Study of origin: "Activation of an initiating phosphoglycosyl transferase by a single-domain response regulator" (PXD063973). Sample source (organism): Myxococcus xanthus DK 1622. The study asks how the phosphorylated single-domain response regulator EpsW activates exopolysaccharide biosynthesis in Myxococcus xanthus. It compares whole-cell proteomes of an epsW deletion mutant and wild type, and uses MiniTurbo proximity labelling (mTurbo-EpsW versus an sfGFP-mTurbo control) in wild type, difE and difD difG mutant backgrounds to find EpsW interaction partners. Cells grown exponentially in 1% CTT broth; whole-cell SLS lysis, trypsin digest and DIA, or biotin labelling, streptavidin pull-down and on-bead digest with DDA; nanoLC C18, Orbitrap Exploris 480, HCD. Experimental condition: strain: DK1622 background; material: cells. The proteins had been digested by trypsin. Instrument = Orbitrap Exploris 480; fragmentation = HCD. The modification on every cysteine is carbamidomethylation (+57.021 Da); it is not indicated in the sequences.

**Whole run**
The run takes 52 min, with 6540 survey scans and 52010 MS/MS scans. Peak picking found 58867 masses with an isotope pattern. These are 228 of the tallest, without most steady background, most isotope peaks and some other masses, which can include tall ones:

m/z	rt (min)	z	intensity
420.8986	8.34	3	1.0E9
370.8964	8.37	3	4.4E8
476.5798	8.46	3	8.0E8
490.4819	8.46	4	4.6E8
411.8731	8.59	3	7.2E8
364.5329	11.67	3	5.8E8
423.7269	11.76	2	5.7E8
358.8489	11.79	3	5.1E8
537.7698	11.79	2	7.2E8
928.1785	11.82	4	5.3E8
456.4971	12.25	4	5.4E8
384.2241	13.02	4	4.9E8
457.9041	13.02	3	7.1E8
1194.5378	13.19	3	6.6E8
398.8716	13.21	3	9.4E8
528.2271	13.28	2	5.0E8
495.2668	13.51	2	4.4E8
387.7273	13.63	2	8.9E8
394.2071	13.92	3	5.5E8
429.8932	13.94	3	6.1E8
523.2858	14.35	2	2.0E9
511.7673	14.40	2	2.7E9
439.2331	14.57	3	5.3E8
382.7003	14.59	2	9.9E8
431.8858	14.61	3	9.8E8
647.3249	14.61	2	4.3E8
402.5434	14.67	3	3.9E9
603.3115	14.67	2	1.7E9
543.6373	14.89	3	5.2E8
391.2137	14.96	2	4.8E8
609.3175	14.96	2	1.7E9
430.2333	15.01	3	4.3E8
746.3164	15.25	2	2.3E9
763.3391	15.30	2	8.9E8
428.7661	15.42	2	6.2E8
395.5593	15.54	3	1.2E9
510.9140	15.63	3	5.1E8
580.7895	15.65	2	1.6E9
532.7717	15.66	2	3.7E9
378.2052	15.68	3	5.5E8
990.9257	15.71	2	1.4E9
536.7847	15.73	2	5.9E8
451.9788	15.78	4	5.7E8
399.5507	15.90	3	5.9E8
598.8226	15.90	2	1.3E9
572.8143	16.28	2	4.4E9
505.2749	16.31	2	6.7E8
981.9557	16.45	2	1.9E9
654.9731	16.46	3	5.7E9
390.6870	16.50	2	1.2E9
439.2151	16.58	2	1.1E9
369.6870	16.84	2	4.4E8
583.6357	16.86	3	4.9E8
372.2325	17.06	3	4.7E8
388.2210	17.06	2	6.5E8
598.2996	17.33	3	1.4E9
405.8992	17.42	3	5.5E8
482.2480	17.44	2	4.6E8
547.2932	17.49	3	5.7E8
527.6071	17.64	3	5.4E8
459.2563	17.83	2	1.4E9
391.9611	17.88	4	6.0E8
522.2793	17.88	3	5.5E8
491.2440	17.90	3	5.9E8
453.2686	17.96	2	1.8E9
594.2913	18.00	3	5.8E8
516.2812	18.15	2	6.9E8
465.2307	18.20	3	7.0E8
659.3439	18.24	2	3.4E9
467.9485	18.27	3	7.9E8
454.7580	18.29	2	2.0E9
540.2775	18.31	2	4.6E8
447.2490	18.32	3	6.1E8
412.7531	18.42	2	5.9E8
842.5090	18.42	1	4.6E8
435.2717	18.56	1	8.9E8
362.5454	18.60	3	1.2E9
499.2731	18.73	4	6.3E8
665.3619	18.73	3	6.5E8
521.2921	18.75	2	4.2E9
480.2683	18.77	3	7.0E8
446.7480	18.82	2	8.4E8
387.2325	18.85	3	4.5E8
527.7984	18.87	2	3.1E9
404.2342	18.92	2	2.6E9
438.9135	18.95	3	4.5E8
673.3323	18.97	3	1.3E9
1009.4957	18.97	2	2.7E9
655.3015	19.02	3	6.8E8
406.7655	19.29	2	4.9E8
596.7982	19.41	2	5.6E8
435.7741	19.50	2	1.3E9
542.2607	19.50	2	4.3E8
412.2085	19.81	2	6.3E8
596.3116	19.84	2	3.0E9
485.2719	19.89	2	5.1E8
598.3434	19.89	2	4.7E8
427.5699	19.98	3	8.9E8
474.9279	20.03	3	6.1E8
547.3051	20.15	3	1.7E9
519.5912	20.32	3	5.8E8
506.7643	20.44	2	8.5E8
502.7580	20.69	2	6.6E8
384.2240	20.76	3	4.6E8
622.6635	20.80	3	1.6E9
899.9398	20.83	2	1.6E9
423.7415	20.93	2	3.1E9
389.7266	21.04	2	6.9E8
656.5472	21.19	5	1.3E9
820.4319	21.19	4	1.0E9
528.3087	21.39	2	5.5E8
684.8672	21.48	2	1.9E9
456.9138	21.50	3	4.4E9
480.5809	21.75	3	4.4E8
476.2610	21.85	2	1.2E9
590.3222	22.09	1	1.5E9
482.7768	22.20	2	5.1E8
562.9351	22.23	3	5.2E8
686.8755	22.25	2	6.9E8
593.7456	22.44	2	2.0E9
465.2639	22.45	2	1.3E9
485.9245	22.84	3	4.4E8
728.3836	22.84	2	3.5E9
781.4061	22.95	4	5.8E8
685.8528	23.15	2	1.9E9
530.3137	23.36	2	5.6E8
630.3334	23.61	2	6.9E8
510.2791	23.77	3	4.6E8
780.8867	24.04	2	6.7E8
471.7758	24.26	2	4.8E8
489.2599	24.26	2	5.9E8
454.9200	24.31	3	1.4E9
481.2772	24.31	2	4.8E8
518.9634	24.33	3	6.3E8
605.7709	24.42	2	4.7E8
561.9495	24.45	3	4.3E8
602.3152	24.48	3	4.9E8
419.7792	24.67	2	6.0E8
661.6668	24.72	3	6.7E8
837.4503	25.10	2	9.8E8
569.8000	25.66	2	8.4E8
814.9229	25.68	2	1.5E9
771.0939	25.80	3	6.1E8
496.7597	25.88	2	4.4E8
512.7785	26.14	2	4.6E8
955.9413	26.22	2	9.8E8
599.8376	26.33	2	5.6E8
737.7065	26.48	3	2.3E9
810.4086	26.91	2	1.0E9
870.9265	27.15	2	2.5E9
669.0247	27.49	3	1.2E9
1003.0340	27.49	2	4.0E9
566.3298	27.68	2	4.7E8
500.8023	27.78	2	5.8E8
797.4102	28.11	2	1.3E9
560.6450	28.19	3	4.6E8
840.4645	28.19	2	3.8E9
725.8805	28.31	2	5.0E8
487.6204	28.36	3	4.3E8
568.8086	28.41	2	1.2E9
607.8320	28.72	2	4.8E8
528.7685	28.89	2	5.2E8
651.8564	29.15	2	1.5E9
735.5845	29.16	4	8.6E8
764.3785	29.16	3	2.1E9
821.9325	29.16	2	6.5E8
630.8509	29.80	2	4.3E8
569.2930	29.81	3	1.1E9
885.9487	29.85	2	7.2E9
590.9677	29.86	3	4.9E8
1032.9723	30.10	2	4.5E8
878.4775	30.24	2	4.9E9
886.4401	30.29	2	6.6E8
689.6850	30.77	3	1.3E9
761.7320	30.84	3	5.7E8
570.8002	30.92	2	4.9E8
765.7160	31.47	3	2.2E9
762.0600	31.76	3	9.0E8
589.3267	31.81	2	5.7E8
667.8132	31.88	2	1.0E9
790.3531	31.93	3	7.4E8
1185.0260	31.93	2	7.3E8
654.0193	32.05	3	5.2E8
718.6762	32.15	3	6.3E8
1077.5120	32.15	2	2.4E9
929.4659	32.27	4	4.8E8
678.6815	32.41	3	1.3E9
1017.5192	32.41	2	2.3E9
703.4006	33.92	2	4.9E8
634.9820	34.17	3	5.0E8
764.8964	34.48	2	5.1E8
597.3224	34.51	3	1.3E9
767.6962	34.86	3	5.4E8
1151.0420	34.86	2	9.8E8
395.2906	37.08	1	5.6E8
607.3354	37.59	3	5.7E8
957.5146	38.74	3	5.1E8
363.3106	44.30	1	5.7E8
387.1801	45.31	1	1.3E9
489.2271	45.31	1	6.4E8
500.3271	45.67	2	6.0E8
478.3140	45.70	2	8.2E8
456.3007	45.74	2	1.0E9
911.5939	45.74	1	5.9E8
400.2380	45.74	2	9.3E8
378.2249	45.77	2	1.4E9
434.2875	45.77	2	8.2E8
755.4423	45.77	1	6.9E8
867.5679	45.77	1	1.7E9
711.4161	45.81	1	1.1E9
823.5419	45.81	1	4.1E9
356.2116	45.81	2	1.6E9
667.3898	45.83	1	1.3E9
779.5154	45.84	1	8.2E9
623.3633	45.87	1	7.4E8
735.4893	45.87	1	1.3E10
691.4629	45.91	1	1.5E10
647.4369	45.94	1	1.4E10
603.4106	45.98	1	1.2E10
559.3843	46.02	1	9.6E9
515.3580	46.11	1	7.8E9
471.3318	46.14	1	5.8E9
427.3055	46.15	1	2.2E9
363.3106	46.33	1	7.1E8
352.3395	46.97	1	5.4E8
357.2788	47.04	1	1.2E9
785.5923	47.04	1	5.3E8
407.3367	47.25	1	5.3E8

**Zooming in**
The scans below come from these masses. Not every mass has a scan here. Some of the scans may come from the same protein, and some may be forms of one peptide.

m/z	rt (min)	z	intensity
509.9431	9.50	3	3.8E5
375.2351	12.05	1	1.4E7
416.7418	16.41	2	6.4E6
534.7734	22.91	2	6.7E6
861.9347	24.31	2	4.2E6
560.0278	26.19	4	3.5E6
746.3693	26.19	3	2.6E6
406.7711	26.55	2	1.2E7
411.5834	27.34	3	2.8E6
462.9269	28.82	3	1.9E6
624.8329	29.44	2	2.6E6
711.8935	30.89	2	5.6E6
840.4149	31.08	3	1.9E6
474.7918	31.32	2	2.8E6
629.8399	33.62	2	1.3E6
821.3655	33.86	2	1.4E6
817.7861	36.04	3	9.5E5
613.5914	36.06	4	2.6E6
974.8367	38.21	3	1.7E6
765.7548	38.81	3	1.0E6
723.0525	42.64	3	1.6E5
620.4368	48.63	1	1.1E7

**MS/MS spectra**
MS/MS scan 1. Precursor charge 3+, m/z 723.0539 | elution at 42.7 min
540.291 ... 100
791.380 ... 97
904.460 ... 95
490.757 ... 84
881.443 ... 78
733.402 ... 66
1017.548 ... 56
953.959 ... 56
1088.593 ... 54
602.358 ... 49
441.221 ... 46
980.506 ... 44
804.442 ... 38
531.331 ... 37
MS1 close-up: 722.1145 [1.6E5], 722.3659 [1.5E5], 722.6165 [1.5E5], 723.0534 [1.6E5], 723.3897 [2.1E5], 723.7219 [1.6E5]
Assignments: 791.380 (y7+), 904.460 (y8+), 1017.548 (y9+), 1088.593 (y10+), 881.443 (b9+), 980.506 (b10+)
Candidate peptides: {"TPSAQPGEIVVALIEDEATVK": 0.90}
Source protein: LexA repressor (lexA, Q1D406)

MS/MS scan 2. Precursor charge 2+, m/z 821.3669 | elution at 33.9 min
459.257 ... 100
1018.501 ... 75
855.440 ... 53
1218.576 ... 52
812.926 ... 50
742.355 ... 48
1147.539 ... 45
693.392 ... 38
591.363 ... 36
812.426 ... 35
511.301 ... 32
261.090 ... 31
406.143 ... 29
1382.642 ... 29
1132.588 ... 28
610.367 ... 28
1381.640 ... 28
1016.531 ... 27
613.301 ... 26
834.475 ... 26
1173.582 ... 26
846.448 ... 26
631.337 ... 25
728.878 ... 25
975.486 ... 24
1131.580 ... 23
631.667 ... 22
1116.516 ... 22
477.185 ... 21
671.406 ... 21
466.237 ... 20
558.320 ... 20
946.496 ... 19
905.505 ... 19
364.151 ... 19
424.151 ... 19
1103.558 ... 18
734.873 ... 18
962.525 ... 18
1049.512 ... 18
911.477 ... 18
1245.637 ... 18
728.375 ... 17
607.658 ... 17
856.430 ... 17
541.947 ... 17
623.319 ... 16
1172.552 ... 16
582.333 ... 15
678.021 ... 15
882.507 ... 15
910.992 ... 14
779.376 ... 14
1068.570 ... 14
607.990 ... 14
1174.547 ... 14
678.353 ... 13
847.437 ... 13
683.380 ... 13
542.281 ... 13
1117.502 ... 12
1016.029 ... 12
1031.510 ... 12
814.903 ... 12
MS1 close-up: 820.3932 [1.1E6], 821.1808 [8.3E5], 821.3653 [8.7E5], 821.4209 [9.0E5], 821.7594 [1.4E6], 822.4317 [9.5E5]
Assignments: 466.237 (y4+), 613.301 (y5+), 742.355 (y6+), 855.440 (y7+), 1018.501 (y8+), 1147.539 (y9+), 1218.576 (y10+), 1381.640 (y11+), 261.090 (b2+), 424.151 (b3+), 406.143 (b3-H2O+), 477.185 (b4-H2O+), 364.151 (internal-YAE), 1382.642 (y11+ iso1)
Candidate peptides: {"EMYAEYLEFSGFR": 0.99}
Source protein: Response regulator (MXAN_1552, Q1DC19)

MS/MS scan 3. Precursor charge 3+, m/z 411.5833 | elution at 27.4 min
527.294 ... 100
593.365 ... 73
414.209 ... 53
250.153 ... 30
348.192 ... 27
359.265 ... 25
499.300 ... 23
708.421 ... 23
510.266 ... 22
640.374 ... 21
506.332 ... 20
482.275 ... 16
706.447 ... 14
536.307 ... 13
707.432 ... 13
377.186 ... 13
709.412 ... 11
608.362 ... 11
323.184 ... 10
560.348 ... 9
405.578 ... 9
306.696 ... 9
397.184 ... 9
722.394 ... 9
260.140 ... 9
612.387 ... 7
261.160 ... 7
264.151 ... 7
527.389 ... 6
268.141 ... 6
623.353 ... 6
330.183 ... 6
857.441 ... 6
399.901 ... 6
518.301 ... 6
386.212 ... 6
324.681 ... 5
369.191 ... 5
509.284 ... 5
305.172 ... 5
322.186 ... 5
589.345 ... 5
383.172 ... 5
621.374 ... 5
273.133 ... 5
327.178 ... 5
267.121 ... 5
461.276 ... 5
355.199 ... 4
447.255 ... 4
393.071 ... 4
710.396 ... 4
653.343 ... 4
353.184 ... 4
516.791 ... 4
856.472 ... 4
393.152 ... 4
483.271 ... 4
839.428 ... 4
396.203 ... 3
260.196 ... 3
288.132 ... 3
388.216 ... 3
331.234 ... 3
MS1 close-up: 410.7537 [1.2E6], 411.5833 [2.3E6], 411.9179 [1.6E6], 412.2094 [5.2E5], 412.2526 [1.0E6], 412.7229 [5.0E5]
Assignments: 359.265 (y3+), 506.332 (y4+), 593.365 (y5+), 706.447 (y6+), 414.209 (b3+), 527.294 (b4+), 264.151 (b4++), 640.374 (b5+), 268.141 (b2-NH3+), 396.203 (b3-H2O+), 397.184 (b3-NH3+), 509.284 (b4-H2O+), 510.266 (b4-NH3+), 623.353 (b5-NH3+), 355.199 (b6-H2O++), 856.472 (b7-H2O+), 386.212 (a3+), 499.300 (a4+), 405.578 (precursor-H2O+++), 261.160 (internal-FI), 330.183 (internal-LSF-H2O), 348.192 (internal-LSF), 461.276 (internal-ILSF)
Candidate peptides: {"QREILSFIVK": 0.99}
Source protein: LexA repressor (lexA, Q1D406)

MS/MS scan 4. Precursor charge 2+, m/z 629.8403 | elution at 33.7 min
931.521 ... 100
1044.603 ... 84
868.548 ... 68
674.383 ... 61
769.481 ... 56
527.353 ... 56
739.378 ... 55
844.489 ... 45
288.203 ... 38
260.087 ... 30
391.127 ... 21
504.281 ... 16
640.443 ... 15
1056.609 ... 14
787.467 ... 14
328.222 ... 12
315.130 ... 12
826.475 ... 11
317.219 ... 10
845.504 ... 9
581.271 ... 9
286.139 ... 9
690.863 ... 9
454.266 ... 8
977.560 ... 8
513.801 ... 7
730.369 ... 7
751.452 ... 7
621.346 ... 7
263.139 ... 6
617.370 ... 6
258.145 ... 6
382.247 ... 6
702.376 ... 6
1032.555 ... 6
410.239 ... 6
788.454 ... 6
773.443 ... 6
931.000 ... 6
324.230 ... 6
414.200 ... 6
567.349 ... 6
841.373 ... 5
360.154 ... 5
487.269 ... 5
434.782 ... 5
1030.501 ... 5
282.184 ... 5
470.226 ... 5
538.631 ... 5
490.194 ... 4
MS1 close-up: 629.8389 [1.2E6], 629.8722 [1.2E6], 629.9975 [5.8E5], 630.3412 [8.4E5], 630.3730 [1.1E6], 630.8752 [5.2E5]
Assignments: 317.219 (y3+), 527.353 (y5+), 640.443 (y6+), 769.481 (y7+), 868.548 (y8+), 434.782 (y8++), 1056.609 (y10+), 260.087 (b3+), 391.127 (b4+), 490.194 (b5+), 324.230 (internal-IPL)
Candidate peptides: {"DSGMVEIPLLGK": 0.99}
Source protein: LexA repressor (lexA, Q1D406)
Further peaks fit a co-eluting peptide: TLLSGLGITDLR [z=2] - 288.203 (y2+), 328.222 (b3+), 674.383 (y6+), 787.467 (y7+), 844.489 (y8+), 931.521 (y9+), 1044.603 (y10+)

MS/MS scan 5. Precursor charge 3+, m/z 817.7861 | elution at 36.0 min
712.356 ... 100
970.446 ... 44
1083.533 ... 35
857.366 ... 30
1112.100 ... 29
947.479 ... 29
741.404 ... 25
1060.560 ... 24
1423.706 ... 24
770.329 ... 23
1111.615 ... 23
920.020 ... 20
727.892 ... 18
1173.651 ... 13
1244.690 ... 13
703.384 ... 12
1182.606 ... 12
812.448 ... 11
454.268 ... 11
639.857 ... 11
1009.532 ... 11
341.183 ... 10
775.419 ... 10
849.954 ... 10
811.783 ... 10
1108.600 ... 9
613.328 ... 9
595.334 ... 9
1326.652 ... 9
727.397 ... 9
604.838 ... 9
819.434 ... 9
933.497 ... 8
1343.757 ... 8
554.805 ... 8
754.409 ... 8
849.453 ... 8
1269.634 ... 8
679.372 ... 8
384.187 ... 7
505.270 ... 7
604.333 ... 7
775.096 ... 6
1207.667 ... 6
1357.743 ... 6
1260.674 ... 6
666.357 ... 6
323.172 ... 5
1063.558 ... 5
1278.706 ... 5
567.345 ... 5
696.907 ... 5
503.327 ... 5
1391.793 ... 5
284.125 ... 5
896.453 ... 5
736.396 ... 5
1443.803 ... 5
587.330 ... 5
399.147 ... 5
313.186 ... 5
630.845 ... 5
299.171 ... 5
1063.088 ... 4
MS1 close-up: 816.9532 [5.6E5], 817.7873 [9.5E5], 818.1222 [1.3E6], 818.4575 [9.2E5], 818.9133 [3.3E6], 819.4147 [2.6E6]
Assignments: 503.327 (y4+), 947.479 (y8+), 1060.560 (y9+), 1173.651 (y10+), 587.330 (y10++), 1244.690 (y11+), 1343.757 (y12+), 920.020 (y17++), 1063.088 (y20++), 1111.615 (y21++), 741.404 (y21+++), 613.328 (b6+), 896.453 (b9+), 1009.532 (b10+), 505.270 (b10++), 1108.600 (b11+), 554.805 (b11++), 1207.667 (b12+), 604.333 (b12++), 1278.706 (b13+), 639.857 (b13++), 1391.793 (b14+), 595.334 (b12-H2O++), 630.845 (b13-H2O++), 811.783 (precursor-H2O+++), 284.125 (internal-PGE), 384.187 (internal-PSAQ), 604.838 (b12++ iso1)
Candidate peptides: {"KTPSAQPGEIVVALIEDEATVKR": 0.99}
Source protein: LexA repressor (lexA, Q1D406)

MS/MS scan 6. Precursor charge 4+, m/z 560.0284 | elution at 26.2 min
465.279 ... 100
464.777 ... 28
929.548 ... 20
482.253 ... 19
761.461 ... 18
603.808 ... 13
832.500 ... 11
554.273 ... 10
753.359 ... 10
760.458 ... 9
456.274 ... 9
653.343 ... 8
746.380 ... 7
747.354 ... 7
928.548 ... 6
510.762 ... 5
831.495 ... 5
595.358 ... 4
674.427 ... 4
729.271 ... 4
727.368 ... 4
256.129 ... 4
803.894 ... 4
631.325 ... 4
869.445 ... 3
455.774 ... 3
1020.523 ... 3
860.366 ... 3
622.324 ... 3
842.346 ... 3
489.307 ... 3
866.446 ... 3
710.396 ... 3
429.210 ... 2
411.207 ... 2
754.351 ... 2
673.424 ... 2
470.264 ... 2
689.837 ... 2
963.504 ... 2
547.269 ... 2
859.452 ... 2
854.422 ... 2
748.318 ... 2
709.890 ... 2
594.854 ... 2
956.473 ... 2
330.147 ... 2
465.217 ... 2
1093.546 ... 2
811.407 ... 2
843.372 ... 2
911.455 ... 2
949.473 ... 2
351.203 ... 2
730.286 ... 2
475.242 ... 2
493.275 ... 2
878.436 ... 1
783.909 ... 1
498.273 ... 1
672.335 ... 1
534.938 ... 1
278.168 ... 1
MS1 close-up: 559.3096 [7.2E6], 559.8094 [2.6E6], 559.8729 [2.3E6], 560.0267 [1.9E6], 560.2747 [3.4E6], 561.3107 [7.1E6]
Assignments: 956.473 (y8+), 547.269 (y9++), 603.808 (y10++), 689.837 (y12++), 747.354 (y13++), 803.894 (y14++), 631.325 (b6+), 489.307 (y4-NH3+)
Candidate peptides: {"VKGQSMIDDGIHDGDYLFVK": 0.90}
Source protein: LexA repressor (lexA, Q1D406)
Further peaks fit a co-eluting peptide: GMPASLASALAK [z=2] - 673.424 (y7+), 760.458 (y8+), 831.495 (y9+), 928.548 (y10+)

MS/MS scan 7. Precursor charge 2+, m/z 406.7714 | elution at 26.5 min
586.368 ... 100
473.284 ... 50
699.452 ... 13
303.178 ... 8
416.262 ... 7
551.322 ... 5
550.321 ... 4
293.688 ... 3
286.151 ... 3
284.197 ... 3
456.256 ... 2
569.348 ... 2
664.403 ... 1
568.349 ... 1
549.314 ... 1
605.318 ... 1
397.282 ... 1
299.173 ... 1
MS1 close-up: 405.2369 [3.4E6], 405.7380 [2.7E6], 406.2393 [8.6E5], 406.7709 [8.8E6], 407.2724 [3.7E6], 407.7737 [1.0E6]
Assignments: 303.178 (y3+), 416.262 (y4+), 473.284 (y5+), 586.368 (y6+), 293.688 (y6++), 699.452 (y7+), 397.282 (b4+), 286.151 (y3-NH3+), 456.256 (y5-NH3+), 284.197 (internal-LLG), 299.173 (internal-GLGA)
Candidate peptides: {"LLLGLGAR": 0.99}
Source protein: LexA repressor (lexA, Q1D406)

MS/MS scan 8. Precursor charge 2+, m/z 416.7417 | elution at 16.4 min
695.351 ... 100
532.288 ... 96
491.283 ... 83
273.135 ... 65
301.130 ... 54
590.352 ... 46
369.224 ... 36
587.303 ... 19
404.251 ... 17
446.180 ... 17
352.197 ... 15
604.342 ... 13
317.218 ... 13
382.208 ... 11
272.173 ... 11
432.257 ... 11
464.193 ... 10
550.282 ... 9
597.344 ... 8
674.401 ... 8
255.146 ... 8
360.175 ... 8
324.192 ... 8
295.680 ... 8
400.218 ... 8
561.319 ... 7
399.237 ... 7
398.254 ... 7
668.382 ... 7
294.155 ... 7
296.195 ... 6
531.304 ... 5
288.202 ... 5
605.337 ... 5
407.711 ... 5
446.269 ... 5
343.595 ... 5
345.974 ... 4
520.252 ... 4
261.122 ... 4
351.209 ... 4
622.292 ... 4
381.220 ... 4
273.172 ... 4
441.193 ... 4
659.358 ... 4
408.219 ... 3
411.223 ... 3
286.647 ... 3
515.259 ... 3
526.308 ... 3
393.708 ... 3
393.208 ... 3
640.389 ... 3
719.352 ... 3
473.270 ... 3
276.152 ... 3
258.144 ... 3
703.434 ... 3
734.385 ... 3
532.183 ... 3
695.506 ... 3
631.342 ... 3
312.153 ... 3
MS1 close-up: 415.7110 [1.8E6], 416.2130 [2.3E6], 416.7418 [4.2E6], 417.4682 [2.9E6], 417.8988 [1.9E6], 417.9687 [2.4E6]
Assignments: 317.218 (y3+), 404.251 (y4+), 491.283 (y5+), 590.352 (y6+), 295.680 (y6++), 703.434 (y7+), 473.270 (y5-H2O+), 324.192 (b3-H2O+), 411.223 (b4-H2O+), 258.144 (internal-SLG)
Candidate peptides: {"ELVSSLGK": 0.90}
Source protein: Caib/baif family protein (MXAN_1990, Q1DAU9)

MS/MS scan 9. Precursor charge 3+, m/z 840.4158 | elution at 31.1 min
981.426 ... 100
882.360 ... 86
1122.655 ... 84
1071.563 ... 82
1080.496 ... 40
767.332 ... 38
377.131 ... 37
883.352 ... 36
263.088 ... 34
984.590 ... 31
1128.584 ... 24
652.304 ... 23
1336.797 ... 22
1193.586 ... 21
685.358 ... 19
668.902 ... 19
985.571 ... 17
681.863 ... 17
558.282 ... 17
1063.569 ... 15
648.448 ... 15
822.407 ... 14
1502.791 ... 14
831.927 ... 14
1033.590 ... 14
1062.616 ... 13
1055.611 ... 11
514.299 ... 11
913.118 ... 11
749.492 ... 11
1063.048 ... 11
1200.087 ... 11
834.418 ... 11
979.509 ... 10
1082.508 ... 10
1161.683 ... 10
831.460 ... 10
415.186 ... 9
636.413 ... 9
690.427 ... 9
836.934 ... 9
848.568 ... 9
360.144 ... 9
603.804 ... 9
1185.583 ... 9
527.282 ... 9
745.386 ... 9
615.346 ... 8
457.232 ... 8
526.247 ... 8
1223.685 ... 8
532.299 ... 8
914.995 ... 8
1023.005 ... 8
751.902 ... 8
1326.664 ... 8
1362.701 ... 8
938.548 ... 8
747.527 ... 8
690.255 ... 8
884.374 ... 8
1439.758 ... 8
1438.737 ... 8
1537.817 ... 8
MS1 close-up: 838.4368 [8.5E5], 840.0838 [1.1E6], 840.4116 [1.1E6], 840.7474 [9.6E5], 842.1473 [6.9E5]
Assignments: 652.304 (y5+), 767.332 (y6+), 882.360 (y7+), 981.426 (y8+), 1080.496 (y9+), 1193.586 (y10+), 1502.791 (y13+), 751.902 (y13++), 914.995 (y16++), 979.509 (y17++), 1071.563 (y19++), 1128.584 (y20++), 263.088 (b2+), 377.131 (b3+), 690.255 (b6+), 1438.737 (b13+), 1537.817 (b14+), 1063.048 (y19-NH3++), 1185.583 (y21-NH3++), 834.418 (precursor-NH3+++), 415.186 (internal-PSET), 648.448 (internal-PKPLVL)
Candidate peptides: {"MMNPSETPKPLVLVVDDYQDAR as its M+1 isotope": 0.99}
Source protein: Response regulator (MXAN_1552, Q1DC19)

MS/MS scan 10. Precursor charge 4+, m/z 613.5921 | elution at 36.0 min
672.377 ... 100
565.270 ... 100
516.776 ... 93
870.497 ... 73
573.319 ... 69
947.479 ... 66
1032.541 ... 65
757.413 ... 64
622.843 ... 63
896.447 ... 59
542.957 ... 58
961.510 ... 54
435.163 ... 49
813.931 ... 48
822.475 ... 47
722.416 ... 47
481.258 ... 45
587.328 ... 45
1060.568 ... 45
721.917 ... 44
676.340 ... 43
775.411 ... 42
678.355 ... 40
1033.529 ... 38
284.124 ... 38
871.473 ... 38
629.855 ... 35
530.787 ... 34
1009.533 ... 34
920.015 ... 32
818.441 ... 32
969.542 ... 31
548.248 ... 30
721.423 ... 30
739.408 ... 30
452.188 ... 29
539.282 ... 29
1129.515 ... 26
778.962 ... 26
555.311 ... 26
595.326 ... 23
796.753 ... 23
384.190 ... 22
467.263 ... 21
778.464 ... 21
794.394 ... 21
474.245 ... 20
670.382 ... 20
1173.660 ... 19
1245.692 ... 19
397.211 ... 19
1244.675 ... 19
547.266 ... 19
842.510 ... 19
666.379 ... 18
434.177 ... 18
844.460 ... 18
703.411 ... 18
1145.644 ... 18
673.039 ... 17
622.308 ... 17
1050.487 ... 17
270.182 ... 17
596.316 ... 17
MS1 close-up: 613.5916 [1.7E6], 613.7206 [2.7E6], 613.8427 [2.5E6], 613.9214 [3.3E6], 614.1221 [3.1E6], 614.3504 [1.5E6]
Same neutral mass as scan 5, at another charge and at about the same time. Shared peaks include scan 5's b9+, b10+, y8+, y9+, y10+, y10++, y11+ and y17++.
Assignments: 703.411 (y6+), 818.441 (y7+), 947.479 (y8+), 474.245 (y8++), 1060.568 (y9+), 530.787 (y9++), 1173.660 (y10+), 587.328 (y10++), 1244.675 (y11+), 622.843 (y11++), 672.377 (y12++), 721.917 (y13++), 778.464 (y14++), 920.015 (y17++), 896.447 (b9+), 1009.533 (b10+), 397.211 (b4-NH3+), 467.263 (b5-H2O+), 595.326 (b6-H2O+), 270.182 (internal-VVA), 284.124 (internal-PGE), 384.190 (internal-PSAQ), 722.416 (y13++ iso1), 778.962 (y14++ iso1)
Candidate peptides: {"KTPSAQPGEIVVALIEDEATVKR": 0.99}
Source protein: LexA repressor (lexA, Q1D406)
Further peaks fit a co-eluting peptide: QHDALLGAEDPKLSEMALLASVVHTYQK [z=5] - 452.188 (b4+), 539.282 (y4+), 565.270 (b5+), 676.340 (y5+), 678.355 (b6+), 775.411 (y6+), 961.510 (y8+), 1050.487 (b10+)

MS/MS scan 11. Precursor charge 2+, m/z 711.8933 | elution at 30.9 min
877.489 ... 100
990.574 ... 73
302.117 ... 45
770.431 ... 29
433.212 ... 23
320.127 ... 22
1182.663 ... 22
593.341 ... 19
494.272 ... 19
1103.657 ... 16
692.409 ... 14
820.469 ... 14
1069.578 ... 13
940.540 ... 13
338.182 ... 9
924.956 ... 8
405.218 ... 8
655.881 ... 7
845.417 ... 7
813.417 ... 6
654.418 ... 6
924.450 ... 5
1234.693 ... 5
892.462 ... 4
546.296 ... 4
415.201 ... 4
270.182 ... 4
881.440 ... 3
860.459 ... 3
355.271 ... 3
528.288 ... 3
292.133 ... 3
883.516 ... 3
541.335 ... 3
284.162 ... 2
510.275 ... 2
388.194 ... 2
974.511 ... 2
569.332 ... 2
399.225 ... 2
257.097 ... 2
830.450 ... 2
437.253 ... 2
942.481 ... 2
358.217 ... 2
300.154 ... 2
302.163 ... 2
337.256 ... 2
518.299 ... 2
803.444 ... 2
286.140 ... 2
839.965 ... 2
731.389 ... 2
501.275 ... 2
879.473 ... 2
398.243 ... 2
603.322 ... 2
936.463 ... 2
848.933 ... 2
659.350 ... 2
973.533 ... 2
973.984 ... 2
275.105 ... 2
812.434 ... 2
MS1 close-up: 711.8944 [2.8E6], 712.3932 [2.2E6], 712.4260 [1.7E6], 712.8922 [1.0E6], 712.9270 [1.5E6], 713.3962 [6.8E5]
Assignments: 338.182 (y2+), 437.253 (y3+), 494.272 (y4+), 593.341 (y5+), 692.409 (y6+), 820.469 (y7+), 877.489 (y8+), 990.574 (y9+), 1103.657 (y10+), 1234.693 (y11+), 320.127 (b3+), 433.212 (b4+), 546.296 (b5+), 603.322 (b6+), 830.450 (b8+), 803.444 (y7-NH3+), 860.459 (y8-NH3+), 302.117 (b3-H2O+), 415.201 (b4-H2O+), 528.288 (b5-H2O+), 812.434 (b8-H2O+), 813.417 (b8-NH3+), 292.133 (a3+), 405.218 (a4+), 518.299 (a5+), 358.217 (internal-MIL), 398.243 (internal-LGQV)
Candidate peptides: {"STMILGQVVGVYR": 0.99}
Source protein: LexA repressor (lexA, Q1D406)
Further peaks fit a co-eluting peptide: LKLEGLPAAGLWR [z=2] - 355.271 (b3+), 541.335 (b5+), 654.418 (b6+), 770.431 (y7+), 883.516 (y8+), 940.540 (y9+), 1069.578 (y10+), 1182.663 (y11+)

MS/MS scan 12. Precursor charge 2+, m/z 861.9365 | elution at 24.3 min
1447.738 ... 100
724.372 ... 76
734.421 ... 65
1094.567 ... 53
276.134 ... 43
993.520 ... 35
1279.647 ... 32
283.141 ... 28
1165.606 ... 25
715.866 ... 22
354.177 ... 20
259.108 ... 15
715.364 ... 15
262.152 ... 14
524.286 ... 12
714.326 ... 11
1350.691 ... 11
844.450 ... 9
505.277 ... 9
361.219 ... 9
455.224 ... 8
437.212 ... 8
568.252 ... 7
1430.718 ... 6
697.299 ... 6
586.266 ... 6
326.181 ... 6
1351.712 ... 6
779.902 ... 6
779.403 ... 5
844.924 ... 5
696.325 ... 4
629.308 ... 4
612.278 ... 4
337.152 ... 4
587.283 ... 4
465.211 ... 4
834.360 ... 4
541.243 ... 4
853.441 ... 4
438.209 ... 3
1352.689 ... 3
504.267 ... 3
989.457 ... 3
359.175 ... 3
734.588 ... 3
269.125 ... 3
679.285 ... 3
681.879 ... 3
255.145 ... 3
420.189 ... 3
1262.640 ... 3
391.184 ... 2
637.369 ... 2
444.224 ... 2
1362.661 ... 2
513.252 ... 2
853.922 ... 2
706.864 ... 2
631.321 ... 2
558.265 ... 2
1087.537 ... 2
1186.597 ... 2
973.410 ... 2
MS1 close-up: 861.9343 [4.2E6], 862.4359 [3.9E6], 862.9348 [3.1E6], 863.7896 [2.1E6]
Assignments: 262.152 (y2+), 361.219 (y3+), 524.286 (y4+), 637.369 (y5+), 734.421 (y6+), 993.520 (y8+), 1094.567 (y9+), 1165.606 (y10+), 1279.647 (y11+), 1350.691 (y12+), 1447.738 (y13+), 724.372 (y13++), 276.134 (b2+), 444.224 (b4+), 558.265 (b5+), 629.308 (b6+), 989.457 (b9+), 1362.661 (b12+), 631.321 (y11-H2O++), 1430.718 (y13-NH3+), 715.364 (y13-H2O++), 715.866 (y13-NH3++), 779.403 (y14-H2O++), 259.108 (b2-NH3+), 541.243 (b5-NH3+), 612.278 (b6-NH3+), 283.141 (internal-PAN), 354.177 (internal-PANA), 455.224 (internal-PANAT), 586.266 (internal-PANATM), 779.902 (y14-H2O++ iso1)
Candidate peptides: {"FQPANATMQPIYVSR": 0.99}
Source protein: LexA repressor (lexA, Q1D406)

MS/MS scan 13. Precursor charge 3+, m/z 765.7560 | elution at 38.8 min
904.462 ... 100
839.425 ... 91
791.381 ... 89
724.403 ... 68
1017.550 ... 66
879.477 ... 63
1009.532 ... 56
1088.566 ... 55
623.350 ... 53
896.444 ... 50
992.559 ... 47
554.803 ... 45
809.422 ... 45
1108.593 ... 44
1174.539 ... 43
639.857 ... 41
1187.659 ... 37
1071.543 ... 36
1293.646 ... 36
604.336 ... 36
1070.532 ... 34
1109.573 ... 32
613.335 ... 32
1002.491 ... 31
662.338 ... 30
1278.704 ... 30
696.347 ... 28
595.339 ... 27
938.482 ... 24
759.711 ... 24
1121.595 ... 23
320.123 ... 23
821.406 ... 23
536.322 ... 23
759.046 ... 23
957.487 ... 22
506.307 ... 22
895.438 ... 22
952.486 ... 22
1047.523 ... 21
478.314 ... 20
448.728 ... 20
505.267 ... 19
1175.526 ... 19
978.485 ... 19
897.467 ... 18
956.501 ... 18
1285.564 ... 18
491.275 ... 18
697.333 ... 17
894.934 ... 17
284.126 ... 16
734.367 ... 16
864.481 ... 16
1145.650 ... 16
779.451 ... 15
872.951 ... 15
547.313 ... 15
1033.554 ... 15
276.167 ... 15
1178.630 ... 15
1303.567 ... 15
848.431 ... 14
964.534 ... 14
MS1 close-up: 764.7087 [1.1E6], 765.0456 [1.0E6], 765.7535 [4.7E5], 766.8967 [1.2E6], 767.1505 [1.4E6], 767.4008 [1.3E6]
Against scan 1, this peptide measures about 128.11 Da heavier. Shared peaks include that scan's y7+, y8+ and y9+. Shifted by that mass: scan 1's b9+ to 1009.532 (b10+ here), b10+ to 1108.593 (b11+ here).
Assignments: 547.313 (y5+), 662.338 (y6+), 791.381 (y7+), 904.462 (y8+), 1017.550 (y9+), 1088.566 (y10+), 1187.659 (y11+), 1033.554 (y20++), 613.335 (b6+), 896.444 (b9+), 448.728 (b9++), 1009.532 (b10+), 505.267 (b10++), 1108.593 (b11+), 554.803 (b11++), 604.336 (b12++), 1278.704 (b13+), 639.857 (b13++), 1071.543 (y10-NH3+), 897.467 (y17-NH3++), 595.339 (b12-H2O++), 284.126 (internal-PGE)
Candidate peptides: {"KTPSAQPGEIVVALIEDEATVK": 0.99}
Source protein: LexA repressor (lexA, Q1D406)
Further peaks fit a co-eluting peptide: AILAHPEFIEGDYDTSFLTR [z=3] - 276.167 (y2+), 506.307 (b5+), 536.322 (y4+), 623.350 (y5+), 724.403 (y6+), 839.425 (y7+), 879.477 (b8+), 992.559 (b9+), 1002.491 (y8+), 1121.595 (b10+), 1174.539 (y10+), 1293.646 (b12+)

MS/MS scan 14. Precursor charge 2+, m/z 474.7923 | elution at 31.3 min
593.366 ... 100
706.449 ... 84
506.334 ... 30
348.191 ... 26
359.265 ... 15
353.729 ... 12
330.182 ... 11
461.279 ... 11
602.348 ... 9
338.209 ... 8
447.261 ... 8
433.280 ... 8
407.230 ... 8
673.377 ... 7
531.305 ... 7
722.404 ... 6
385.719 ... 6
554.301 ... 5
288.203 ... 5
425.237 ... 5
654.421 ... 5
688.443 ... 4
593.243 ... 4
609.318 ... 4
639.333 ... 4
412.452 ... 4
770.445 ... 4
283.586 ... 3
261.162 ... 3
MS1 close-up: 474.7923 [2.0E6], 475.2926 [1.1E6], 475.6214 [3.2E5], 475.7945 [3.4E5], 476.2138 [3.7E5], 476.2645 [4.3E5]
Relative to scan 3, this peptide measures about 284.16 Da lighter. Recurring here: scan 3's y3+, y4+, y5+ and y6+.
Assignments: 359.265 (y3+), 506.334 (y4+), 593.366 (y5+), 706.449 (y6+), 353.729 (y6++), 688.443 (y6-H2O+), 338.209 (b3-H2O+), 425.237 (b4-H2O+), 261.162 (internal-FI), 330.182 (internal-LSF-H2O), 348.191 (internal-LSF), 447.261 (internal-SFIV), 461.279 (internal-ILSF)
Candidate peptides: {"EILSFIVK": 0.99}
Source protein: LexA repressor (lexA, Q1D406)

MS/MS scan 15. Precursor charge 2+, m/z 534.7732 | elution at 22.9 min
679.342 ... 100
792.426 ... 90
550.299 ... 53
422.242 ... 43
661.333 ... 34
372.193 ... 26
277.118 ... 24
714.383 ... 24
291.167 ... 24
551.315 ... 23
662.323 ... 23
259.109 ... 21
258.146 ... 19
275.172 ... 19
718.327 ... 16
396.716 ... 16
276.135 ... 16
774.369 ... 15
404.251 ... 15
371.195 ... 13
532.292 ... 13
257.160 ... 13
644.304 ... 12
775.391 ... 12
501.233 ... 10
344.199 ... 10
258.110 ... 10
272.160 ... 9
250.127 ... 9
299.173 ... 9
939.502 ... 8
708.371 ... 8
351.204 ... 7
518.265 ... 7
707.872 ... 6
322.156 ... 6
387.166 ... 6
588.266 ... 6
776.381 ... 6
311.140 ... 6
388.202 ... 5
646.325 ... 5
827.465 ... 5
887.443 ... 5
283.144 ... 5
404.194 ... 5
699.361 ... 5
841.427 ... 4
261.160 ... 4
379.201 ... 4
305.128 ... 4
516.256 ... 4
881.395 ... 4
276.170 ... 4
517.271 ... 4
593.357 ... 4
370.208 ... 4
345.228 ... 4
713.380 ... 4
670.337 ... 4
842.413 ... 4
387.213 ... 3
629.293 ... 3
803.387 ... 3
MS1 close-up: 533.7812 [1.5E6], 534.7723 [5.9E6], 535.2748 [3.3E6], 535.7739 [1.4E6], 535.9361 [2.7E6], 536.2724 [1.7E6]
Assignments: 275.172 (y2+), 422.242 (y3+), 550.299 (y4+), 679.342 (y5+), 792.426 (y6+), 396.716 (y6++), 939.502 (y7+), 277.118 (b2+), 257.160 (y2-H2O+), 258.146 (y2-NH3+), 532.292 (y4-H2O+), 661.333 (y5-H2O+), 662.323 (y5-NH3+), 775.391 (y6-NH3+), 388.202 (y6-NH3++), 259.109 (b2-H2O+), 372.193 (b3-H2O+), 501.233 (b4-H2O+), 629.293 (b5-H2O+), 258.110 (internal-EQ), 261.160 (internal-FL), 276.135 (internal-QF), 371.195 (internal-LEQ), 404.194 (internal-QFQ), 518.265 (internal-FLEQ)
Candidate peptides: {"EFLEQFQK": 0.99}
Source protein: Caib/baif family protein (MXAN_1990, Q1DAU9)

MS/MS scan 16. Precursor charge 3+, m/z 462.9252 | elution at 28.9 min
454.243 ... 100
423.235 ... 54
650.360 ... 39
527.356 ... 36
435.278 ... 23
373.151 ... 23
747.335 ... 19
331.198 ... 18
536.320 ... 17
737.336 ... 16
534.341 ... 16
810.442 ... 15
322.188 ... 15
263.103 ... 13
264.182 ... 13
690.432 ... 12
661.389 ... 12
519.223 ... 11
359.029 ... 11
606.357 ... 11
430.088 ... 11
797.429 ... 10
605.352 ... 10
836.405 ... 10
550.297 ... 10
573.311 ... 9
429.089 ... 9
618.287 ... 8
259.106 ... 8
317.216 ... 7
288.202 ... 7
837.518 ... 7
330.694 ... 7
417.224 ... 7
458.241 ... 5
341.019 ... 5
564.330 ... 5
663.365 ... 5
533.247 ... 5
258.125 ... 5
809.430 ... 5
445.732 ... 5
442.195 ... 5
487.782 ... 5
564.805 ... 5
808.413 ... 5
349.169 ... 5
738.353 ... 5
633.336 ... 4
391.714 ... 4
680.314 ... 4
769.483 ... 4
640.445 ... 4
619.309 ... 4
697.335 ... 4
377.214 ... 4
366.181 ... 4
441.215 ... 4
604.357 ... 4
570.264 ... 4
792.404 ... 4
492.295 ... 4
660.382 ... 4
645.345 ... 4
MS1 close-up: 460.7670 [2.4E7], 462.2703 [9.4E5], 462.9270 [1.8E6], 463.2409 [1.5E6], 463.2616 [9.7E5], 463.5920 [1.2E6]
Compared with scan 4, the neutral mass is about 128.09 Da heavier. The peaks in common include scan 4's y3+, y5+, y6+ and y7+. Shifted by that mass: scan 4's b4+ to 519.223 (b5+ here), b5+ to 618.287 (b6+ here).
Assignments: 317.216 (y3+), 527.356 (y5+), 264.182 (y5++), 640.445 (y6+), 769.483 (y7+), 519.223 (b5+), 618.287 (b6+), 747.335 (b7+)
Candidate peptides: {"KDSGMVEIPLLGK": 0.90}
Source protein: LexA repressor (lexA, Q1D406)

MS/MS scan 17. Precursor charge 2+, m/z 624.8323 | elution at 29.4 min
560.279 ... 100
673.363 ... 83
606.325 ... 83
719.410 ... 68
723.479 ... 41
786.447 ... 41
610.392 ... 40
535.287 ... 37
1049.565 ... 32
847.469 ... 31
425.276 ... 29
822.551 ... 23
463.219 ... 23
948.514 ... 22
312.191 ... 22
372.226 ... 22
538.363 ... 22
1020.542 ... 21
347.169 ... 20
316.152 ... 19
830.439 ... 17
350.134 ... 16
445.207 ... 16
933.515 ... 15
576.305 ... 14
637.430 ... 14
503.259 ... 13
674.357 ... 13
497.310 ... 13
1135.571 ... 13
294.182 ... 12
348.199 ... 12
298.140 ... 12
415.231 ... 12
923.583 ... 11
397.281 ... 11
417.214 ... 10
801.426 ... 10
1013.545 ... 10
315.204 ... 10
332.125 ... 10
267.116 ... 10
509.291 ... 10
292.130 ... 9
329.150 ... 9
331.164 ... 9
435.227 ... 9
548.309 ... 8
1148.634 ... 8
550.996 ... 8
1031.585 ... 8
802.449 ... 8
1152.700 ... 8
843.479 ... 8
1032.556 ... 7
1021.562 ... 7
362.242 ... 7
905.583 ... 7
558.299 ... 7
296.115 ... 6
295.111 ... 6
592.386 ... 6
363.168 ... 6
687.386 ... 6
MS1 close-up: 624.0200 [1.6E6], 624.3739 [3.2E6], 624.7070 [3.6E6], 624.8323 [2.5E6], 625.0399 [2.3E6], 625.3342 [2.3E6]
Assignments: 347.169 (y3+), 503.259 (y5+), 560.279 (y6+), 673.363 (y7+), 786.447 (y8+), 933.515 (y9+), 1020.542 (y10+), 1135.571 (y11+), 316.152 (b3+), 463.219 (b4+), 576.305 (b5+), 298.140 (b3-H2O+), 445.207 (b4-H2O+), 558.299 (b5-H2O+), 435.227 (a4+), 548.309 (a5+), 332.125 (internal-DSF-H2O), 350.134 (internal-DSF)
Candidate peptides: {"IDSFLLGGVN[Deamidated]GR": 0.90}
Source protein: LexA repressor (lexA, Q1D406)

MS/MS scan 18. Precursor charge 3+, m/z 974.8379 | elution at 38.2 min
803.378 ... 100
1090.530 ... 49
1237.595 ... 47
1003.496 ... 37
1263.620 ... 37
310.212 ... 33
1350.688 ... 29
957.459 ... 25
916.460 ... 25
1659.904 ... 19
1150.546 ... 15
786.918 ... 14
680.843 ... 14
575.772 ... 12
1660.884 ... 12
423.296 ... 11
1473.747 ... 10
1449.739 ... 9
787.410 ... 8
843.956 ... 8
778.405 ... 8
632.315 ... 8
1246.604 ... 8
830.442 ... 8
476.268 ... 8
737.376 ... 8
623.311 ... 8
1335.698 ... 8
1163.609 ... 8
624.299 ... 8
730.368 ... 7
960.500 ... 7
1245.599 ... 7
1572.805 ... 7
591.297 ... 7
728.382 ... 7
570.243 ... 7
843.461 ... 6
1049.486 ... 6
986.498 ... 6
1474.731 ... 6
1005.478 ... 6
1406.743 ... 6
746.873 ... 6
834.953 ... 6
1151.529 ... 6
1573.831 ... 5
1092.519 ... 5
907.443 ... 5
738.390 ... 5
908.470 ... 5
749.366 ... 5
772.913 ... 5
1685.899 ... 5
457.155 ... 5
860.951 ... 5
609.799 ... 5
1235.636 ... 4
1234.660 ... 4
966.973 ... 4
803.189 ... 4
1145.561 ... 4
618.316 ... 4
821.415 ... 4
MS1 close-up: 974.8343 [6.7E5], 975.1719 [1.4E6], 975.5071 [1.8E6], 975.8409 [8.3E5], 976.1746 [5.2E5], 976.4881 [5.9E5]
Assignments: 476.268 (y4+), 591.297 (y5+), 803.378 (y7+), 916.460 (y8+), 1003.496 (y9+), 1090.530 (y10+), 1237.595 (y11+), 1350.688 (y12+), 1449.739 (y13+), 1659.904 (y15+), 830.442 (y15++), 907.443 (b8+), 1150.546 (b10+), 575.772 (b10++), 1263.620 (b11+), 632.315 (b11++), 680.843 (b12++), 1473.747 (b13+), 737.376 (b13++), 1572.805 (b14+), 786.918 (b14++), 1685.899 (b15+), 843.461 (b15++), 960.500 (b17++), 772.913 (y14-H2O++), 1245.599 (b11-H2O+), 1246.604 (b11-NH3+), 623.311 (b11-H2O++), 728.382 (b13-H2O++), 778.405 (b14-NH3++), 834.953 (b15-NH3++), 908.470 (b16-NH3++), 310.212 (internal-PIV), 423.296 (internal-IPIV), 457.155 (internal-PDDE), 570.243 (internal-PDDEL), 843.956 (b15++ iso1)
Candidate peptides: {"TLKNEYGTQDIPIVLFSSLPDDELSK": 0.99}
Source protein: Response regulator (MXAN_5688, Q1D0J7)

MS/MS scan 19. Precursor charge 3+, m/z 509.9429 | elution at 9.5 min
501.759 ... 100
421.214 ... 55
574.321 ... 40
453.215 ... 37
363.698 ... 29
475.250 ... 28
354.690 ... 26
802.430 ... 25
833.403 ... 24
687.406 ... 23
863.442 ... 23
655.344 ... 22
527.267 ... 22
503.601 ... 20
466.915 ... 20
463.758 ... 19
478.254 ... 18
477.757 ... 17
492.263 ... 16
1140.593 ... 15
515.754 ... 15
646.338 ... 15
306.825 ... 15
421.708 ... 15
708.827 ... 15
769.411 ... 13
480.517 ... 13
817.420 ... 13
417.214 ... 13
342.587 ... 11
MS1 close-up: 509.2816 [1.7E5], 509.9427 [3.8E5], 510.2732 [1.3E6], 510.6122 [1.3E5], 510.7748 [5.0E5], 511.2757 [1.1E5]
Assignments: 475.250 (y4+), 574.321 (y5+), 687.406 (y6+), 802.430 (y7+), 527.267 (b5+), 655.344 (b6+), 363.698 (b7++), 421.214 (b8++), 477.757 (b9++), 354.690 (b7-H2O++), 478.254 (b9++ iso1)
Candidate peptides: {"GTRPDKADLVAQEK": 0.90}
Source protein: Caib/baif family protein (MXAN_1990, Q1DAU9)

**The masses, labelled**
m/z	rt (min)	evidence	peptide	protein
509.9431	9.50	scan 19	GTRPDKADLVAQEK	Caib/baif family protein (Q1DAU9)
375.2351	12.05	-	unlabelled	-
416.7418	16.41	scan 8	ELVSSLGK	Caib/baif family protein (Q1DAU9)
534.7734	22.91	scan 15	EFLEQFQK	Caib/baif family protein (Q1DAU9)
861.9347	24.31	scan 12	FQPANATMQPIYVSR	lexA
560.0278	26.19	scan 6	VKGQSMIDDGIHDGDYLFVK	lexA
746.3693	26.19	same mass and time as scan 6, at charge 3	VKGQSMIDDGIHDGDYLFVK	lexA
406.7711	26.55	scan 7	LLLGLGAR	lexA
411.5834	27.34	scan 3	QREILSFIVK	lexA
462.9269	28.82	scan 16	KDSGMVEIPLLGK	lexA
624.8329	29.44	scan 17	IDSFLLGGVN[Deamidated]GR	lexA
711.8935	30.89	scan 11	STMILGQVVGVYR	lexA
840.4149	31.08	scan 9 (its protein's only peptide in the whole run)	MMNPSETPKPLVLVVDDYQDAR as its M+1 isotope	Response regulator (Q1DC19) (rests on one peptide)
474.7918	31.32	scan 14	EILSFIVK	lexA
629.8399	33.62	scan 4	DSGMVEIPLLGK	lexA
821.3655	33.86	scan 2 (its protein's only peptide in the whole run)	EMYAEYLEFSGFR	Response regulator (Q1DC19) (rests on one peptide)
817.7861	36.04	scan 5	KTPSAQPGEIVVALIEDEATVKR	lexA
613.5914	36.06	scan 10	KTPSAQPGEIVVALIEDEATVKR	lexA
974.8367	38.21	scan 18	TLKNEYGTQDIPIVLFSSLPDDELSK	Response regulator (Q1D0J7)
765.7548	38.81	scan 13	KTPSAQPGEIVVALIEDEATVK	lexA
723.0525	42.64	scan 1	TPSAQPGEIVVALIEDEATVK	lexA
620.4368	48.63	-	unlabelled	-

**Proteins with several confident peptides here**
- Scans 1, 3, 4, 5, 6, 7, 10, 11, 12, 13, 14, 16 and 17: 12 peptides of LexA repressor (lexA, Q1D406). These scans cover residues 8-17, 74-94, 113-124, 131-173, 183-197 and 202-214 of its 222 residues.
- Scans 2 and 9: 2 peptides of Response regulator (MXAN_1552, Q1DC19). These scans cover residues 1-35 of its 136 residues.
- Scans 8, 15 and 19: 3 peptides of Caib/baif family protein (MXAN_1990, Q1DAU9). These scans cover residues 9-22, 26-33 and 35-42 of its 168 residues.